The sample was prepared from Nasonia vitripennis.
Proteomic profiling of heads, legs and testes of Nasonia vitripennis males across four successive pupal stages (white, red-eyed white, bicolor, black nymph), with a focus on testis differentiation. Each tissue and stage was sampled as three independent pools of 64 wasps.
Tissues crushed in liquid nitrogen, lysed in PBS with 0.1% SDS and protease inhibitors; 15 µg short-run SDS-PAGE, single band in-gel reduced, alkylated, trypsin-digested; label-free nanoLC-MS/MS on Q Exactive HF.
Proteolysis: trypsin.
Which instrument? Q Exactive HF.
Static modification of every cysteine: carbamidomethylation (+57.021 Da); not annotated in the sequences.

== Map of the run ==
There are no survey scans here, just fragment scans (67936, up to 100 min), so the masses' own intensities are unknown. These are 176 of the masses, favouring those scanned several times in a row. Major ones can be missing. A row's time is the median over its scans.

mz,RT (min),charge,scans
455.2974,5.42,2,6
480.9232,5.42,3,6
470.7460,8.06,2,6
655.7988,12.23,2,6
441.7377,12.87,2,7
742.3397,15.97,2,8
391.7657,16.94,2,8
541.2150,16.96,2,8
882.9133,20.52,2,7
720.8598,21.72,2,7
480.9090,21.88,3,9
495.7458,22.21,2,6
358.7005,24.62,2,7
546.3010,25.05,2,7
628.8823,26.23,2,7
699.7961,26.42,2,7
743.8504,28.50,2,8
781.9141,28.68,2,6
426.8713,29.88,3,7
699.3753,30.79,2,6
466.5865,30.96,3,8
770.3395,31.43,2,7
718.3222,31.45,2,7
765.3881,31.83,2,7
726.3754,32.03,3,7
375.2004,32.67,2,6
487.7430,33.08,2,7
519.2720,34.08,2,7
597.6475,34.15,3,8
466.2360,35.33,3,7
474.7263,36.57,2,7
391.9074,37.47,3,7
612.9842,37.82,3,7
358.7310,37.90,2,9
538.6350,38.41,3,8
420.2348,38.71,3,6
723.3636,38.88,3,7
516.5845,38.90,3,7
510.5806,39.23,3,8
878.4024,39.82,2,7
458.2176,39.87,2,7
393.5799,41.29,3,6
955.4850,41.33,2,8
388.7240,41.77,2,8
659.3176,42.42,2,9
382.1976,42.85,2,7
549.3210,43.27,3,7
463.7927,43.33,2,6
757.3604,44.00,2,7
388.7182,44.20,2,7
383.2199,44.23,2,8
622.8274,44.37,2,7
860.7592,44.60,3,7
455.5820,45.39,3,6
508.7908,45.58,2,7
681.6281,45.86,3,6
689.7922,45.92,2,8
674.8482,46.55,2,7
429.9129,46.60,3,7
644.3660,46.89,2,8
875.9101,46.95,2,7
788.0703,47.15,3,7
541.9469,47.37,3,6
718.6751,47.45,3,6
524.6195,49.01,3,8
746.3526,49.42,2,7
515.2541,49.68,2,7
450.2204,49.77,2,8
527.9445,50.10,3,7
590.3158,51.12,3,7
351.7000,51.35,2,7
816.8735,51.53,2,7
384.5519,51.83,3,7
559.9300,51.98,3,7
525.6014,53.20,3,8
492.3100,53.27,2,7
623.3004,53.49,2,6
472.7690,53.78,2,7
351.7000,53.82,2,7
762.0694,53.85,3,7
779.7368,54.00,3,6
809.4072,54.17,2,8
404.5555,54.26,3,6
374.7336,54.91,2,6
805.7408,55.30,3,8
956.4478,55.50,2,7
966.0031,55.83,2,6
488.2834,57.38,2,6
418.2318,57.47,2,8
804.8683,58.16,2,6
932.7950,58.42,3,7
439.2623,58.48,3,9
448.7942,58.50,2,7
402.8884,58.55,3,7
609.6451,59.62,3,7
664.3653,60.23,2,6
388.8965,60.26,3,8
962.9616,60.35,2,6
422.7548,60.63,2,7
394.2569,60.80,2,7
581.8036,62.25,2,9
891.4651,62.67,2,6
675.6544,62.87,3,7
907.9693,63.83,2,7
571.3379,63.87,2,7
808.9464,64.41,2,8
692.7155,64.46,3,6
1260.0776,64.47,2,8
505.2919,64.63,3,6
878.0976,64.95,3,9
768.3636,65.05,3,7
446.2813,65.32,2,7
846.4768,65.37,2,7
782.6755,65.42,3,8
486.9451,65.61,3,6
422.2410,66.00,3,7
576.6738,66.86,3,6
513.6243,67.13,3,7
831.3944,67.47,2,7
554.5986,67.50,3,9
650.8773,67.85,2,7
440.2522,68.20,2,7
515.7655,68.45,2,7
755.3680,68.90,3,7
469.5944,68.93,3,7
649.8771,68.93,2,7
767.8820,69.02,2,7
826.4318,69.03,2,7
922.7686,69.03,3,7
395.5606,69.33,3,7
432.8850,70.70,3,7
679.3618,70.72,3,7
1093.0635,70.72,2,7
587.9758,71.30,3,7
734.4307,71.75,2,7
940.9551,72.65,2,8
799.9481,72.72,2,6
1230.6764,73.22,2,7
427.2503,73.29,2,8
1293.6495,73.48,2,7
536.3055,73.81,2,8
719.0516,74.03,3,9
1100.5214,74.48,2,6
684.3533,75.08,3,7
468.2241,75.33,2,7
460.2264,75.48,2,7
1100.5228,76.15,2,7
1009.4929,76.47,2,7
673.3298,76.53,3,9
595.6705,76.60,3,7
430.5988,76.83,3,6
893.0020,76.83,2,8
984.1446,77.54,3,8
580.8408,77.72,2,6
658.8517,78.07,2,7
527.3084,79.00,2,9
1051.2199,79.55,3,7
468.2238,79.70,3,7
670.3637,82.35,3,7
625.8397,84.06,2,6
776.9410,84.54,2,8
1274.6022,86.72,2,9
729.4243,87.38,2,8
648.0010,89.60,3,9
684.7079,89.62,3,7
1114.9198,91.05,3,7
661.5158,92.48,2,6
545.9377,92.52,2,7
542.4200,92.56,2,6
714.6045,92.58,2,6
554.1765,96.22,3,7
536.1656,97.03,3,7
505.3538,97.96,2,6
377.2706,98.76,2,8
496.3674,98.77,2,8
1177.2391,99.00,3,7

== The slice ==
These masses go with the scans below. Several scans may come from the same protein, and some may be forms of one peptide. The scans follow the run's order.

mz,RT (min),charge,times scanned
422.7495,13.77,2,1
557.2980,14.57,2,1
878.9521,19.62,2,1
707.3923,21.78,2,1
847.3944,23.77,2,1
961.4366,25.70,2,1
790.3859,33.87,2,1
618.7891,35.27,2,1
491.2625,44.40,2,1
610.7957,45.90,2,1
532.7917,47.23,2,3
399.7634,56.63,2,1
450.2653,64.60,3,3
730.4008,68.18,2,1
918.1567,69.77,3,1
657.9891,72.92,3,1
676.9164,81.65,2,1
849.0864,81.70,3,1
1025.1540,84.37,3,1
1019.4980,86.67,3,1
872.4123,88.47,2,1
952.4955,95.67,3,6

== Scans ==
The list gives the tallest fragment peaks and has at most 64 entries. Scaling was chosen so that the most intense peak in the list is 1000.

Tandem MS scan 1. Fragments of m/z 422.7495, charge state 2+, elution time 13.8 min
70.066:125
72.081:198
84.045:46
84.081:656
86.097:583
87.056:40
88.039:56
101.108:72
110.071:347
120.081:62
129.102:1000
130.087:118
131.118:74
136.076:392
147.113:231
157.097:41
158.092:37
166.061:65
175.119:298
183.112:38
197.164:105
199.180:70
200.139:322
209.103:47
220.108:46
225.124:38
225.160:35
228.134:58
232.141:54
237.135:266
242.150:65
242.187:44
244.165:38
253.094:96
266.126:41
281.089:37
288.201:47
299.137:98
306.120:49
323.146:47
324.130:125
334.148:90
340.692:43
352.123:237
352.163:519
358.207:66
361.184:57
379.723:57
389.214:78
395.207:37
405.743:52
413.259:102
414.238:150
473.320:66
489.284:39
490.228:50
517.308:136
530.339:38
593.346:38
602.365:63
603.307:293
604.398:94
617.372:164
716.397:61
Call: KILEEGR
Assignment confidence: 99%
Ions assigned: 175.119 is y1 | 232.141 is y2 | 361.184 is y3 | 490.228 is y4 | 603.307 is y5 | 716.397 is y6 | 242.187 is b2 | 158.092 is y1-NH3 | 225.160 is b2-NH3 | 101.108 is a1 | 414.238 is parent-NH3++ | 84.045 is Imm-E-H2O | 84.081 is Imm-K-NH3 | 86.097 is Imm-L/I

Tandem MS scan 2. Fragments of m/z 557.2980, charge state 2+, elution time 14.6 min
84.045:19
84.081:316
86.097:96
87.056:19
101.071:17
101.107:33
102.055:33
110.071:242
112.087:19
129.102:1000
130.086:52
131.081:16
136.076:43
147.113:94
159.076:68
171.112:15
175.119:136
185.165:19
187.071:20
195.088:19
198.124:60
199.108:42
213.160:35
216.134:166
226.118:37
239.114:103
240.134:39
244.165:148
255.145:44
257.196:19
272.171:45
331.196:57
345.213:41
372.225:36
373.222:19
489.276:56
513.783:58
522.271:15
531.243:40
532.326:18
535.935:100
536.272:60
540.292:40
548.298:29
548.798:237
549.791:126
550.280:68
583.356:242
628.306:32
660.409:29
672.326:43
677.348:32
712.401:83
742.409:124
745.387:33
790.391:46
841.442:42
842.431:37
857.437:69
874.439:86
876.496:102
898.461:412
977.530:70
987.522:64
Call: SKGEEPITPR
Assignment confidence: 99%
Ions assigned: 175.119 is y1 | 272.171 is y2 | 373.222 is y3 | 583.356 is y5 | 712.401 is y6 | 841.442 is y7 | 898.461 is y8 | 513.783 is y9++ | 216.134 is b2 | 531.243 is b5 | 842.431 is b8 | 198.124 is b2-H2O | 199.108 is b2-NH3 | 255.145 is b3-H2O | 548.298 is parent-H2O++ | 84.045 is Imm-E-H2O | 84.081 is Imm-K-NH3 | 86.097 is Imm-L/I | 101.107 is Imm-K | 102.055 is Imm-E | 112.087 is Imm-R-NH3

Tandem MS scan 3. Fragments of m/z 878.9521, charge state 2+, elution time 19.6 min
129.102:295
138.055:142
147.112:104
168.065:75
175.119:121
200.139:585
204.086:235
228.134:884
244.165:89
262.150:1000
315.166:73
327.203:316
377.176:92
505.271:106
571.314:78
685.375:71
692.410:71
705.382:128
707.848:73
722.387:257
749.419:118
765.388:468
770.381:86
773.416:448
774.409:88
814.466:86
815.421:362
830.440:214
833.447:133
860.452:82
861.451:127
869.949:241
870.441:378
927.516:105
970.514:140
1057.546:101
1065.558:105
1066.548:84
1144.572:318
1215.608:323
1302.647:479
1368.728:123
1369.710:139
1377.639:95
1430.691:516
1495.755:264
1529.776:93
Call: NIVQSASSHQSIKDSR
Assignment confidence: 99%
Ions assigned: 175.119 is y1 | 262.150 is y2 | 377.176 is y3 | 505.271 is y4 | 705.382 is y6 | 833.447 is y7 | 970.514 is y8 | 1057.546 is y9 | 1144.572 is y10 | 1215.608 is y11 | 1302.647 is y12 | 1430.691 is y13 | 1529.776 is y14 | 765.388 is y14++ | 228.134 is b2 | 327.203 is b3 | 1495.755 is b14 | 815.421 is y7-H2O | 770.381 is b8-NH3 | 200.139 is a2 | 869.949 is parent-H2O++ | 870.441 is parent-NH3++ | 315.166 is internal VQS

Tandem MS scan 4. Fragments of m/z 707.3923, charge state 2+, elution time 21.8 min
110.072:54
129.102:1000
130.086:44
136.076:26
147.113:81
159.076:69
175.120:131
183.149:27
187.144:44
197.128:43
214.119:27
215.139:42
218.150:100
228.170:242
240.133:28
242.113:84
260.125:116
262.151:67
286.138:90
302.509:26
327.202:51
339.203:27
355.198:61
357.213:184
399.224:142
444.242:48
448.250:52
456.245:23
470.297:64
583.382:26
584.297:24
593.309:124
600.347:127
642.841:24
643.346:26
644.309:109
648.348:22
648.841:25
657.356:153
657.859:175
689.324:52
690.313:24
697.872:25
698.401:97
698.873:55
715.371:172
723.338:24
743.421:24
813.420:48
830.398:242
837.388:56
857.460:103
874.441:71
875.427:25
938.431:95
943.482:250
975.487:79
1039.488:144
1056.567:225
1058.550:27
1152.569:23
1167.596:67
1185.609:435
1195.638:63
Call: VKELIDDRPEAK with an M+1 precursor
Assignment confidence: 99%
Ions assigned: 147.113 is y1 | 218.150 is y2 | 444.242 is y4 | 600.347 is y5 | 715.371 is y6 | 830.398 is y7 | 943.482 is y8 | 1056.567 is y9 | 1185.609 is y10 | 593.309 is y10++ | 657.356 is y11++ | 228.170 is b2 | 357.213 is b3 | 470.297 is b4 | 583.382 is b5 | 698.401 is b6 | 1195.638 is b10 | 129.102 is y1-H2O | 130.086 is y1-NH3 | 1167.596 is y10-H2O | 584.297 is y10-H2O++ | 648.348 is y11-H2O++ | 648.841 is y11-NH3++ | 339.203 is b3-H2O | 657.859 is y11++ isotope

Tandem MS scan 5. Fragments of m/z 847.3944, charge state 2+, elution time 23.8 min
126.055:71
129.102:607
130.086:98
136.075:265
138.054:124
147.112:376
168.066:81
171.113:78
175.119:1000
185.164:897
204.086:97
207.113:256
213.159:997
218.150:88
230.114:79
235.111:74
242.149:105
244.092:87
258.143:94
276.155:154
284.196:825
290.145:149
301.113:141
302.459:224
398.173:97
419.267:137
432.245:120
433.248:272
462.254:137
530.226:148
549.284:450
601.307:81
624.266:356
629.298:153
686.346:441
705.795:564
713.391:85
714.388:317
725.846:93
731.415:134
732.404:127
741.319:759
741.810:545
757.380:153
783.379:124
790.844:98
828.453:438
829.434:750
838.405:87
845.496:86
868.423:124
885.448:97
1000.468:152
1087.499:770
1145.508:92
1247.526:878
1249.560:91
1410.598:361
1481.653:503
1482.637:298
Call: LVAYCSDQAHSSVEK
Assignment confidence: 99%
Ions assigned: 147.112 is y1 | 276.155 is y2 | 462.254 is y4 | 549.284 is y5 | 686.346 is y6 | 757.380 is y7 | 885.448 is y8 | 1000.468 is y9 | 1087.499 is y10 | 1247.526 is y11 | 624.266 is y11++ | 1410.598 is y12 | 705.795 is y12++ | 1481.653 is y13 | 741.319 is y13++ | 790.844 is y14++ | 213.159 is b2 | 284.196 is b3 | 1145.508 is b10 | 129.102 is y1-H2O | 130.086 is y1-NH3 | 258.143 is y2-H2O | 868.423 is y8-NH3 | 185.164 is a2 | 171.113 is internal VA | 244.092 is internal DQ | 136.075 is Imm-Y

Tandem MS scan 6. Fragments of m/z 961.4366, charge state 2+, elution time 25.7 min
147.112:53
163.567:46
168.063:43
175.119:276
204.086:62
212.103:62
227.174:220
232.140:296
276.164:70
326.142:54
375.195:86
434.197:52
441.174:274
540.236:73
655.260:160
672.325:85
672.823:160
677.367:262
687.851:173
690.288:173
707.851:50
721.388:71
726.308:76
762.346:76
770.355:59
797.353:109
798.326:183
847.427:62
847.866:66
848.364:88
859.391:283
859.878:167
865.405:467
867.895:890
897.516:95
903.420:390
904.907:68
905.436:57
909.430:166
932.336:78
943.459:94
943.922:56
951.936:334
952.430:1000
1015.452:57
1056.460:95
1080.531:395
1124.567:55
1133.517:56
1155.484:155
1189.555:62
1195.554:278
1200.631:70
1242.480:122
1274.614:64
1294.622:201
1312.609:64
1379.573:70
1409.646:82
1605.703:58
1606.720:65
Call: DAPNNDVDKSPTYEAER with an M+1 precursor
Assignment confidence: 99%
Ions assigned: 175.119 is y1 | 375.195 is y3 | 865.405 is y7 | 952.430 is y8 | 1080.531 is y9 | 1195.554 is y10 | 1294.622 is y11 | 1409.646 is y12 | 762.346 is y13++ | 867.895 is y15++ | 903.420 is y16++ | 726.308 is b7 | 1056.460 is b10 | 848.364 is y7-NH3 | 859.391 is y15-NH3++ | 951.936 is parent-H2O++ | 212.103 is internal PN | 326.142 is internal PNN | 441.174 is internal PNND | 540.236 is internal PNNDV

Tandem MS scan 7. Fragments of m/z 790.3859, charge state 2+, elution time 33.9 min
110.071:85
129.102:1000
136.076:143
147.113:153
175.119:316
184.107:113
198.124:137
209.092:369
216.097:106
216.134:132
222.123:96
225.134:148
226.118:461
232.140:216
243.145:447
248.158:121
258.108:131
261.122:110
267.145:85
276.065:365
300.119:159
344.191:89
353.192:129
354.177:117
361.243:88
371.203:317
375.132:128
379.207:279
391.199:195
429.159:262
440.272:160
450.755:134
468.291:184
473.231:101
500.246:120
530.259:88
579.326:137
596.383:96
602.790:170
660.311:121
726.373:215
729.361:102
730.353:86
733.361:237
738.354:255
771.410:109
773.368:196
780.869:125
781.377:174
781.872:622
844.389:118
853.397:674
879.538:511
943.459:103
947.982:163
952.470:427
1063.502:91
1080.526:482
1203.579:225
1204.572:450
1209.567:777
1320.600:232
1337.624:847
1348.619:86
Call: NKQEQVNCSIFGR
Assignment confidence: 99%
Ions assigned: 175.119 is y1 | 232.140 is y2 | 379.207 is y3 | 579.326 is y5 | 853.397 is y7 | 952.470 is y8 | 1080.526 is y9 | 1209.567 is y10 | 1337.624 is y11 | 733.361 is y12++ | 243.145 is b2 | 371.203 is b3 | 500.246 is b4 | 1348.619 is b11 | 1063.502 is y9-NH3 | 1320.600 is y11-NH3 | 660.311 is y11-H2O++ | 225.134 is b2-H2O | 226.118 is b2-NH3 | 353.192 is b3-H2O | 354.177 is b3-NH3 | 781.377 is parent-H2O++ | 781.872 is parent-NH3++ | 258.108 is internal QE

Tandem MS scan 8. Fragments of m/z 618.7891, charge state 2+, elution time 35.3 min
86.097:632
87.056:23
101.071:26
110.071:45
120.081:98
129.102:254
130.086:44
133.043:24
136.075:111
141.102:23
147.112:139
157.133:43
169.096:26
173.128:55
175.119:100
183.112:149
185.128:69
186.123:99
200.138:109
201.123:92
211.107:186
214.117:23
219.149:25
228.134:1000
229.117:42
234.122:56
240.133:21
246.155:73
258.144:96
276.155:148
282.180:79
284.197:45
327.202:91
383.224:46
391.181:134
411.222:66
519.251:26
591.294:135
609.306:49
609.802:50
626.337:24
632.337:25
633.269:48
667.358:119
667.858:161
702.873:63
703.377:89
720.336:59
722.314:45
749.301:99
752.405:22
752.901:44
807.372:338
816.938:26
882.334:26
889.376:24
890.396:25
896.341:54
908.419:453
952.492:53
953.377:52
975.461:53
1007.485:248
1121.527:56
Call: LAVACDDGM[Oxidation]IR
Assignment confidence: 90%
Ions assigned: 175.119 is y1 | 722.314 is y6 | 882.334 is y7 | 953.377 is y8 | 185.128 is b2 | 284.197 is b3 | 889.376 is y8-CH4SO | 157.133 is a2 | 86.097 is Imm-L/I | 133.043 is Imm-C(cam)

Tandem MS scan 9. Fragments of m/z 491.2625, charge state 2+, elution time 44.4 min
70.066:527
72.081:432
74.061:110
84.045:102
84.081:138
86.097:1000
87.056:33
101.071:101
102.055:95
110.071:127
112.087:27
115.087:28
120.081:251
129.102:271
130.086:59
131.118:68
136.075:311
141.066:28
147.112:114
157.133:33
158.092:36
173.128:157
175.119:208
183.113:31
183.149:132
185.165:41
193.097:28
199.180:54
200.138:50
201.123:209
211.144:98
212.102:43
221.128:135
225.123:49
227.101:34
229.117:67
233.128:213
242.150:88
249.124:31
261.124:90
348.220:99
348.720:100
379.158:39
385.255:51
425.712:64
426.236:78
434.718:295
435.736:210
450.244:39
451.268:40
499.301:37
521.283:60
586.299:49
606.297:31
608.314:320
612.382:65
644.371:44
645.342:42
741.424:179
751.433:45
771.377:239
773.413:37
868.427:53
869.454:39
Call: LPYSAFQR
Assignment confidence: 99%
Ions assigned: 175.119 is y1 | 450.244 is y3 | 521.283 is y4 | 608.314 is y5 | 771.377 is y6 | 868.427 is y7 | 434.718 is y7++ | 211.144 is b2 | 158.092 is y1-NH3 | 425.712 is y7-H2O++ | 183.149 is a2 | 233.128 is internal PY-CO | 261.124 is internal PY | 70.066 is Imm-P | 84.045 is Imm-Q-NH3 | 86.097 is Imm-L/I | 101.071 is Imm-Q | 112.087 is Imm-R-NH3 | 120.081 is Imm-F | 136.075 is Imm-Y
Likely co-fragmented peptide: IQELNPLR, 2+, precursor 491.79. Ions: 242.150 is b2 | 385.255 is y3 | 499.301 is y4 | 612.382 is y5 | 741.424 is y6

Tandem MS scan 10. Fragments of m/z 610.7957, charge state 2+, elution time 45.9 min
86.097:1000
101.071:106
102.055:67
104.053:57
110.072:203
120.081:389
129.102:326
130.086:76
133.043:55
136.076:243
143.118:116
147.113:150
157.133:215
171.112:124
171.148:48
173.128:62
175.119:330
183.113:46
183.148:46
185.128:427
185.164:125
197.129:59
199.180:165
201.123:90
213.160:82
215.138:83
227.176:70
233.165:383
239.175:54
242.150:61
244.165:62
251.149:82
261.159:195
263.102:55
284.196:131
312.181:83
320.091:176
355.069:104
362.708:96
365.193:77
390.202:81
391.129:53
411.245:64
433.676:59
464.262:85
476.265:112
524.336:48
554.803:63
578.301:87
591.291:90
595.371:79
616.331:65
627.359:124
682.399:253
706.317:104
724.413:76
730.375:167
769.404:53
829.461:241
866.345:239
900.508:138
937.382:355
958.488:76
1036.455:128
Compared with scan 8, this peptide measures about 15.99 Da lighter. Shared peaks include that scan's b2, b3 and y1. Shifted by that mass: that scan's y6 to 706.317, y7 to 866.345, y8 to 937.382.
Call: LAVACDDGMIR
Assignment confidence: 90%
Ions assigned: 175.119 is y1 | 476.265 is y4 | 591.291 is y5 | 706.317 is y6 | 866.345 is y7 | 433.676 is y7++ | 937.382 is y8 | 1036.455 is y9 | 185.128 is b2 | 284.196 is b3 | 157.133 is a2 | 242.150 is internal AVA | 86.097 is Imm-L/I | 104.053 is Imm-M | 133.043 is Imm-C(cam)
Likely co-fragmented peptide: LFEVGGPPSSTK, 2+, precursor 609.82. Ions: 147.113 is y1 | 261.159 is b2 | 390.202 is b3 | 616.331 is y6 | 730.375 is y8 | 958.488 is y10

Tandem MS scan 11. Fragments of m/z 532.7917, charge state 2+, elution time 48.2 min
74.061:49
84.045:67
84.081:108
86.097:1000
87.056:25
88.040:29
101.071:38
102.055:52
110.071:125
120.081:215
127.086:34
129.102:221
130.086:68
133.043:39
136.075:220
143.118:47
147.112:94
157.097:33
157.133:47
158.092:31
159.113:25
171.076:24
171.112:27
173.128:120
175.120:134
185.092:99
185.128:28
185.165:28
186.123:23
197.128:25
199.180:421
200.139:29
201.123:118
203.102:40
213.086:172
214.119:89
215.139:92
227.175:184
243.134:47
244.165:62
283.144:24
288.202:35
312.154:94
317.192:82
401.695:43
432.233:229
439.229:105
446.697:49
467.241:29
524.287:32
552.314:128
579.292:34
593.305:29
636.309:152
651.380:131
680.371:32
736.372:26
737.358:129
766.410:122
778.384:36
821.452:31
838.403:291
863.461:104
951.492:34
Call: LLTTGFDAAR
Assignment confidence: 99%
Ions assigned: 175.120 is y1 | 317.192 is y3 | 579.292 is y5 | 636.309 is y6 | 737.358 is y7 | 838.403 is y8 | 951.492 is y9 | 227.175 is b2 | 158.092 is y1-NH3 | 467.241 is y9-H2O++ | 199.180 is a2 | 185.092 is internal TT-H2O | 197.128 is internal LT-H2O | 203.102 is internal TT | 215.139 is internal LT | 74.061 is Imm-T | 86.097 is Imm-L/I | 88.040 is Imm-D | 120.081 is Imm-F

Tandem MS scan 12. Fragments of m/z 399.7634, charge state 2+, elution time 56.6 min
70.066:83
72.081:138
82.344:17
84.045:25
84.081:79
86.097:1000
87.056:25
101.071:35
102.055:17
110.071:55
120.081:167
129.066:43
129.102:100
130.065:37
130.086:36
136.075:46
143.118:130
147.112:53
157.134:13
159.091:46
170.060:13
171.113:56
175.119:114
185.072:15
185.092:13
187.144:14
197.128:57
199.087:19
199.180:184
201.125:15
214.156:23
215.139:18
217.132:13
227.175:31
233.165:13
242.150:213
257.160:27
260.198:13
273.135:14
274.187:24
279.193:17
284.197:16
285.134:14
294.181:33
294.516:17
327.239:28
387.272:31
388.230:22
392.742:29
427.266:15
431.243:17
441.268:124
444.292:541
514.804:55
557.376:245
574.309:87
Call: AGLIGLVR
Assignment confidence: 99%
Ions assigned: 175.119 is y1 | 274.187 is y2 | 387.272 is y3 | 444.292 is y4 | 557.376 is y5 | 279.193 is y5++ | 129.066 is b2 | 242.150 is b3 | 257.160 is y2-NH3 | 427.266 is y4-NH3 | 101.071 is a2 | 214.156 is a3 | 143.118 is internal GL-CO | 171.113 is internal GL | 199.180 is internal LI-CO | 227.175 is internal LI | 284.197 is internal GLI | 72.081 is Imm-V | 86.097 is Imm-L/I

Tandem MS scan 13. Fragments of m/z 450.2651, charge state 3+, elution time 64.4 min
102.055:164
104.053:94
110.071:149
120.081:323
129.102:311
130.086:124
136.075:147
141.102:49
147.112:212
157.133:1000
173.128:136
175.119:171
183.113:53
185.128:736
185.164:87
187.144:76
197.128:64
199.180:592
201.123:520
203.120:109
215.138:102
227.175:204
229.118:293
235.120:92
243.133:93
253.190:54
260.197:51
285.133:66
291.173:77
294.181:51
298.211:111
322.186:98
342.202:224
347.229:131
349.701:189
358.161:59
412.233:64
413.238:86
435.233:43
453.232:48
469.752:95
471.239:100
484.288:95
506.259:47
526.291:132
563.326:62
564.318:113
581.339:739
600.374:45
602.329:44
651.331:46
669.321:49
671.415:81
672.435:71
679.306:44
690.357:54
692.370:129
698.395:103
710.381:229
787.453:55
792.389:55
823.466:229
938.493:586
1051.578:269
Call: LAILDIEPHSLK
Assignment confidence: 99%
Ions assigned: 147.112 is y1 | 260.197 is y2 | 347.229 is y3 | 484.288 is y4 | 581.339 is y5 | 291.173 is y5++ | 710.381 is y6 | 823.466 is y7 | 412.233 is y7++ | 938.493 is y8 | 469.752 is y8++ | 1051.578 is y9 | 526.291 is y9++ | 185.128 is b2 | 298.211 is b3 | 129.102 is y1-H2O | 130.086 is y1-NH3 | 563.326 is y5-H2O | 564.318 is y5-NH3 | 692.370 is y6-H2O | 157.133 is a2 | 173.128 is internal SL-CO | 183.113 is internal SL-H2O | 199.180 is internal IL-CO | 201.123 is internal SL | 215.138 is internal IE-CO | 227.175 is internal IL | 229.118 is internal LD | 235.120 is internal PH | 243.133 is internal IE | 342.202 is internal ILD | 358.161 is internal DIE | 413.238 is internal AILD | 435.233 is internal PHSL | 102.055 is Imm-E | 110.071 is Imm-H

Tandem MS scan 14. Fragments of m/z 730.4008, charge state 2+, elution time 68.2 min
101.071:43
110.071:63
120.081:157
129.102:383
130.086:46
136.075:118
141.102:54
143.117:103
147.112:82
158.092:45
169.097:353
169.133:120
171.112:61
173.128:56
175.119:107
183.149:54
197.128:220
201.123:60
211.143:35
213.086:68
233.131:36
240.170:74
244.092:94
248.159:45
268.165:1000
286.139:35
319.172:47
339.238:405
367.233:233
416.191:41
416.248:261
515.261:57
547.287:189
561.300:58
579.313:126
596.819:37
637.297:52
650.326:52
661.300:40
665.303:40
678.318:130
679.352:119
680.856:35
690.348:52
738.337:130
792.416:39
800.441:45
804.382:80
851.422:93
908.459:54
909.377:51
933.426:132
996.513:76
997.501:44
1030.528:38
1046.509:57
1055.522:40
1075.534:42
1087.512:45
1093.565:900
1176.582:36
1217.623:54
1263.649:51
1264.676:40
Call: VPAVPGFNVYPATK
Assignment confidence: 99%
Ions assigned: 147.112 is y1 | 248.159 is y2 | 416.248 is y4 | 579.313 is y5 | 792.416 is y7 | 996.513 is y9 | 1093.565 is y10 | 547.287 is y10++ | 596.819 is y11++ | 680.856 is y13++ | 197.128 is b2 | 268.165 is b3 | 367.233 is b4 | 129.102 is y1-H2O | 130.086 is y1-NH3 | 561.300 is y5-H2O | 169.133 is a2 | 240.170 is a3 | 339.238 is a4 | 141.102 is internal PA-CO | 169.097 is internal PA | 416.191 is internal PGFN | 515.261 is internal PGFNV | 678.318 is internal PGFNVY | 120.081 is Imm-F | 136.075 is Imm-Y
Likely co-fragmented peptide: GIDQLENELESGR, 2+, precursor 730.36. Ions: 171.112 is b2 | 175.119 is y1 | 286.139 is b3 | 319.172 is y3 | 804.382 is y7 | 933.426 is y8 | 1046.509 is y9

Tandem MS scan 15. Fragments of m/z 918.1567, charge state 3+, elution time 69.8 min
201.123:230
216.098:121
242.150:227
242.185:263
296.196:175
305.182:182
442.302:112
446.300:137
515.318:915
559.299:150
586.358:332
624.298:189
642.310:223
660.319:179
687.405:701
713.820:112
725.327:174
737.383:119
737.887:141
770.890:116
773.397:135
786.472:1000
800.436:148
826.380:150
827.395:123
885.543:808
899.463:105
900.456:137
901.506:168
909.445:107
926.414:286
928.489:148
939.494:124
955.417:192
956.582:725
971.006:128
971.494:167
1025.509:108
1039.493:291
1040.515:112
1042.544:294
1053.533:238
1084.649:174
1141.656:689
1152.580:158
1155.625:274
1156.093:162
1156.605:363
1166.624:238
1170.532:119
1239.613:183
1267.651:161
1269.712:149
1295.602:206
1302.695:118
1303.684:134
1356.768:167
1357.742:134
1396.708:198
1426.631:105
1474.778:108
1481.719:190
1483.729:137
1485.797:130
Call: ISLKPPGMDNLTESQGQAVVTAPISAK
Assignment confidence: 99%
Ions assigned: 305.182 is y3 | 515.318 is y5 | 586.358 is y6 | 687.405 is y7 | 786.472 is y8 | 885.543 is y9 | 956.582 is y10 | 1084.649 is y11 | 1141.656 is y12 | 1269.712 is y13 | 1356.768 is y14 | 1485.797 is y15 | 1156.093 is y23++ | 201.123 is b2 | 442.302 is b4 | 939.494 is b9 | 1053.533 is b10 | 1166.624 is b11 | 1267.651 is b12 | 1396.708 is b13 | 1483.729 is b14 | 1303.684 is b26++ | 296.196 is b3-H2O | 216.098 is internal SQ | 242.185 is internal LK
Likely co-fragmented peptide: LQINQSIIFCNTTQR, 2+, precursor 918.48. Ions: 242.150 is b2 | 926.414 is y7 | 1039.493 is y8 | 1152.580 is y9 | 1239.613 is y10 | 1481.719 is y12

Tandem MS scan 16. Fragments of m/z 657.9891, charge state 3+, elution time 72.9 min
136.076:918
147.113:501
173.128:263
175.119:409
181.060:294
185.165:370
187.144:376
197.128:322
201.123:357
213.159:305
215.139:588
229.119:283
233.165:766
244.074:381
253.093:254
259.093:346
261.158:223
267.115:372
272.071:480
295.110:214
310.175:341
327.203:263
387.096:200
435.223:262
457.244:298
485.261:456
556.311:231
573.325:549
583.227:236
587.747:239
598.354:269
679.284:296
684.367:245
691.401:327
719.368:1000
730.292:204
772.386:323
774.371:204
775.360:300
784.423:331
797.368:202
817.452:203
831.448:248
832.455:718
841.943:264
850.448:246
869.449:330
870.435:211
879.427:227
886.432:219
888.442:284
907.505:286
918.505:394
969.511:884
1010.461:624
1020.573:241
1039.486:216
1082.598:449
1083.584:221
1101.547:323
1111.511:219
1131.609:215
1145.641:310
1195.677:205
Call: ECDGESVIIHISSLAGER
Assignment confidence: 99%
Ions assigned: 175.119 is y1 | 719.368 is y7 | 832.455 is y8 | 969.511 is y9 | 485.261 is y9++ | 1082.598 is y10 | 1195.677 is y11 | 598.354 is y11++ | 691.401 is y13++ | 784.423 is y15++ | 841.943 is y16++ | 272.071 is b2-H2O | 387.096 is b3-H2O

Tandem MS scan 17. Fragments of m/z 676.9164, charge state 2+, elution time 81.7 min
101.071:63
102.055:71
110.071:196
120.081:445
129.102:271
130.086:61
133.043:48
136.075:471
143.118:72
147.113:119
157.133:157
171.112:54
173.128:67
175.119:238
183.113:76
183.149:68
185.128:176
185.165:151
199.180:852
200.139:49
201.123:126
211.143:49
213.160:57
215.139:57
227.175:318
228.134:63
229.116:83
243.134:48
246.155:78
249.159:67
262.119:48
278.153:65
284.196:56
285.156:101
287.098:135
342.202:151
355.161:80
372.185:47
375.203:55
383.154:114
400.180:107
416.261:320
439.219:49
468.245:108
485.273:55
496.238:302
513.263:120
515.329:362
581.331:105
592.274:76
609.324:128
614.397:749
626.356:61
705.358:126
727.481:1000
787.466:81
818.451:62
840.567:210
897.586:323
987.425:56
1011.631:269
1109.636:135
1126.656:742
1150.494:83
Call: LLDNGLIVVGLAR
Assignment confidence: 99%
Ions assigned: 175.119 is y1 | 246.155 is y2 | 416.261 is y4 | 515.329 is y5 | 614.397 is y6 | 727.481 is y7 | 840.567 is y8 | 897.586 is y9 | 1011.631 is y10 | 1126.656 is y11 | 227.175 is b2 | 342.202 is b3 | 513.263 is b5 | 626.356 is b6 | 1109.636 is y11-NH3 | 439.219 is b4-NH3 | 496.238 is b5-NH3 | 609.324 is b6-NH3 | 199.180 is a2 | 485.273 is a5 | 143.118 is internal GL-CO | 157.133 is internal LA-CO | 171.112 is internal GL | 185.128 is internal LA | 185.165 is internal IV-CO | 201.123 is internal LD-CO | 213.160 is internal IV | 229.116 is internal LD | 284.196 is internal GLI | 285.156 is internal NGL | 287.098 is internal DNG | 400.180 is internal LDNG

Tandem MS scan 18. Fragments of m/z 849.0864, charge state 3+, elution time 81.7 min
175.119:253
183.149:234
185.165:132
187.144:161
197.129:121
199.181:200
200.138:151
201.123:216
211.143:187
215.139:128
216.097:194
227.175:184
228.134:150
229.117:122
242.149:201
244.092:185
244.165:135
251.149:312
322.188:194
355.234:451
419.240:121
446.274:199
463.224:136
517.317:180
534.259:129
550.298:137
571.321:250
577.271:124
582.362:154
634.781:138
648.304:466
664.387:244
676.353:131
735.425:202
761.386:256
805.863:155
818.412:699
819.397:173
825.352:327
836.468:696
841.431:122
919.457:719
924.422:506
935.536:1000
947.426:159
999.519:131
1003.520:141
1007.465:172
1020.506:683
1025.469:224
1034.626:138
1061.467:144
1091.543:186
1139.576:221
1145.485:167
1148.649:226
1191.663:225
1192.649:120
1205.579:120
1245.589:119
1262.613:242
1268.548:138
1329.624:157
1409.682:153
Call: LHAVECDVTNEENVVTAFAWIK
Assignment confidence: 99%
Ions assigned: 446.274 is y3 | 517.317 is y4 | 664.387 is y5 | 735.425 is y6 | 836.468 is y7 | 935.536 is y8 | 1148.649 is y10 | 251.149 is b2 | 322.188 is b3 | 550.298 is b5 | 825.352 is b7 | 924.422 is b8 | 1025.469 is b9 | 1268.548 is b11 | 634.781 is b11++ | 805.863 is b14++ | 1007.465 is b9-H2O

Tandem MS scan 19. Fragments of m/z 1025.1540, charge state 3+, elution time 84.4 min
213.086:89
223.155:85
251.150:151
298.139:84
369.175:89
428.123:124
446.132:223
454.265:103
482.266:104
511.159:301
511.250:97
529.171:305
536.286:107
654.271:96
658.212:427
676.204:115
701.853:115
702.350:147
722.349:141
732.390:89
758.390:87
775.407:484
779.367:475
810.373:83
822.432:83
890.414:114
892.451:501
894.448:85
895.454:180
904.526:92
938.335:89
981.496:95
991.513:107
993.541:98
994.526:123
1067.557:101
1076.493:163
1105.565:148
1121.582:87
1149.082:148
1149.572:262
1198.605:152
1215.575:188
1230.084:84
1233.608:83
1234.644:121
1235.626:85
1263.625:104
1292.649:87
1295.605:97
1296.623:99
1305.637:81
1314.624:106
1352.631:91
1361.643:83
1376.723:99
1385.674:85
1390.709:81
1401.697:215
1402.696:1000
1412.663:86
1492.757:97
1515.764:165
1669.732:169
Call: LPDGVMPALVHGATVM[Oxidation]DFQWDPFNNQR with an M+2 precursor
Assignment confidence: 60%
Ions assigned: 890.414 is y7 | 1076.493 is y8 | 1230.084 is y21++ | 1295.605 is y22++ | 482.266 is b5 | 993.541 is b10 | 454.265 is a5

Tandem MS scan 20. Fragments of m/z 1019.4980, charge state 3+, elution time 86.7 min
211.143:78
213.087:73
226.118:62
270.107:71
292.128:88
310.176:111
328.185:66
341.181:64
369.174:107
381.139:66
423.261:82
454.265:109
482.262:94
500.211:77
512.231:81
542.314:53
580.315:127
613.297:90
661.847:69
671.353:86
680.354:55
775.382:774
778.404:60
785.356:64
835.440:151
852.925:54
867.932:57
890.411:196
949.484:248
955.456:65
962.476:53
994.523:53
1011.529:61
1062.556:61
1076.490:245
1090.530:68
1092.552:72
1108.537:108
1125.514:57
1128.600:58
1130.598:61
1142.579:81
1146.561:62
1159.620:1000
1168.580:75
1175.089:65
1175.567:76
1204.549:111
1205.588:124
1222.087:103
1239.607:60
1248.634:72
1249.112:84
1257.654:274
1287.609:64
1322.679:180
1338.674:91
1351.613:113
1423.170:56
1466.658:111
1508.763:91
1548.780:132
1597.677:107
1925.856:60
Call: LPDGVMPALVHGATVMDFQWDPFNNQR with an M+1 precursor
Assignment confidence: 90%
Ions assigned: 775.382 is y6 | 890.411 is y7 | 1076.490 is y8 | 1204.549 is y9 | 1351.613 is y10 | 1466.658 is y11 | 1597.677 is y12 | 1925.856 is y16 | 1222.087 is y21++ | 1287.609 is y22++ | 1423.170 is y25++ | 211.143 is b2 | 482.262 is b5 | 613.297 is b6 | 1130.598 is b11 | 680.354 is b14++ | 852.925 is b17++ | 671.353 is b14-H2O++ | 454.265 is a5 | 270.107 is internal PDG | 369.174 is internal PDGV

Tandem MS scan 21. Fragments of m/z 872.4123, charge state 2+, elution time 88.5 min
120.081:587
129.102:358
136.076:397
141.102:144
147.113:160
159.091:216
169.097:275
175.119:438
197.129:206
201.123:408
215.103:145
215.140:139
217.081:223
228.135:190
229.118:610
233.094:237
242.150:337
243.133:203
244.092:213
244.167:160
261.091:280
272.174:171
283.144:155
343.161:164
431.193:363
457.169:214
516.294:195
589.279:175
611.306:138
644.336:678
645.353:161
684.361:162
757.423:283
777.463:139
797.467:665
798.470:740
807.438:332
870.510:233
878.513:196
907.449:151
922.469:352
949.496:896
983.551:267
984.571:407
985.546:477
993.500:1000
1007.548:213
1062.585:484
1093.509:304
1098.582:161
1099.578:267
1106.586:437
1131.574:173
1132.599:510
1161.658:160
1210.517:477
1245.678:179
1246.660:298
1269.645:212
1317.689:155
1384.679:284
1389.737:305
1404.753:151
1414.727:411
Call: EMVDYIADYLENIR
Assignment confidence: 90%
Ions assigned: 175.119 is y1 | 807.438 is y6 | 922.469 is y7 | 993.500 is y8 | 1106.586 is y9 | 1269.645 is y10 | 1384.679 is y11 | 261.091 is b2 | 457.169 is b4-H2O | 233.094 is a2 | 136.076 is Imm-Y
Likely co-fragmented peptide: IDVPAFDWPIAPFPR, 2+, precursor 870.96. Ions: 229.118 is b2 | 272.174 is y2 | 516.294 is y4 | 797.467 is y7 | 983.551 is y8 | 1098.582 is y9

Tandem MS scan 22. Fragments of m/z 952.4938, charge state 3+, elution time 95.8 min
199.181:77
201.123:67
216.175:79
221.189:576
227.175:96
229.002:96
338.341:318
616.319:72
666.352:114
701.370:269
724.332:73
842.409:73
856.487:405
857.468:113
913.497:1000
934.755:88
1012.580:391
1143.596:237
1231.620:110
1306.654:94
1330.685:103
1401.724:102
Call: none found

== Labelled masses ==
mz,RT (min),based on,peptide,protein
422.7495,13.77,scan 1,KILEEGR,Peripheral plasma membrane protein CASK (A0A7M7QXP0)
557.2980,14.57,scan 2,SKGEEPITPR,a variant or close relative of Coronin (A0A7M7HA28)
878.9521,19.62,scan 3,NIVQSASSHQSIKDSR,Coronin (A0A7M7HA28)
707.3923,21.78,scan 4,VKELIDDRPEAK with an M+1 precursor,Dehydrogenase/reductase SDR family member 11 (A0A7M7HAJ4)
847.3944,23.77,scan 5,LVAYCSDQAHSSVEK,Histidine decarboxylase (A0A7M7J4W1)
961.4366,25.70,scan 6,DAPNNDVDKSPTYEAER with an M+1 precursor,Coronin (A0A7M7HA28)
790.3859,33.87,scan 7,NKQEQVNCSIFGR,Peripheral plasma membrane protein CASK (A0A7M7QXP0)
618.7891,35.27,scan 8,LAVACDDGM[Oxidation]IR,Coronin (A0A7M7HA28)
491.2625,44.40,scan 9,LPYSAFQR,Peripheral plasma membrane protein CASK (A0A7M7QXP0)
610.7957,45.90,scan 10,LAVACDDGMIR,Coronin (A0A7M7HA28)
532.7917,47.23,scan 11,LLTTGFDAAR,Coronin (A0A7M7HA28)
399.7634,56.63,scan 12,AGLIGLVR,Histidine decarboxylase (A0A7M7J4W1)
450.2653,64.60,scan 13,LAILDIEPHSLK,Peripheral plasma membrane protein CASK (A0A7M7QXP0)
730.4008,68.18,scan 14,VPAVPGFNVYPATK,Dehydrogenase/reductase SDR family member 11 (A0A7M7HAJ4)
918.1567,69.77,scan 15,ISLKPPGMDNLTESQGQAVVTAPISAK,Coronin (A0A7M7HA28)
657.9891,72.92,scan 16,ECDGESVIIHISSLAGER,Dehydrogenase/reductase SDR family member 11 (A0A7M7HAJ4)
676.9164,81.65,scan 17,LLDNGLIVVGLAR,Dehydrogenase/reductase SDR family member 11 (A0A7M7HAJ4)
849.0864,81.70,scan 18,LHAVECDVTNEENVVTAFAWIK,Dehydrogenase/reductase SDR family member 11 (A0A7M7HAJ4)
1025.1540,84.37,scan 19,LPDGVMPALVHGATVM[Oxidation]DFQWDPFNNQR with an M+2 precursor (uncertain),"Coronin (A0A7M7HA28), if the peptide is right"
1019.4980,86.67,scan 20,LPDGVMPALVHGATVMDFQWDPFNNQR with an M+1 precursor,Coronin (A0A7M7HA28)
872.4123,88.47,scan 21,EMVDYIADYLENIR,Histidine decarboxylase (A0A7M7J4W1)
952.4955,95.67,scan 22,unlabelled,-

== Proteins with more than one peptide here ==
- Scans 1, 7, 9 and 13: 4 peptides of Peripheral plasma membrane protein CASK (A0A7M7QXP0). These scans cover residues 711-723, 754-761 and 847-865 of its 948 residues.
- Scans 2, 3, 6, 8, 10, 11, 15 and 20: 7 peptides of Coronin (A0A7M7HA28) or of its close relatives. Scan 19 may belong here too.
- Scans 4, 14, 16, 17 and 18: 5 peptides of Dehydrogenase/reductase SDR family member 11 (A0A7M7HAJ4). These scans cover residues 26-38, 43-76 and 129-160 of its 284 residues.
- Scans 5, 12 and 21: 3 peptides of Histidine decarboxylase (A0A7M7J4W1). These scans cover residues 12-25 and 183-205 of its 725 residues.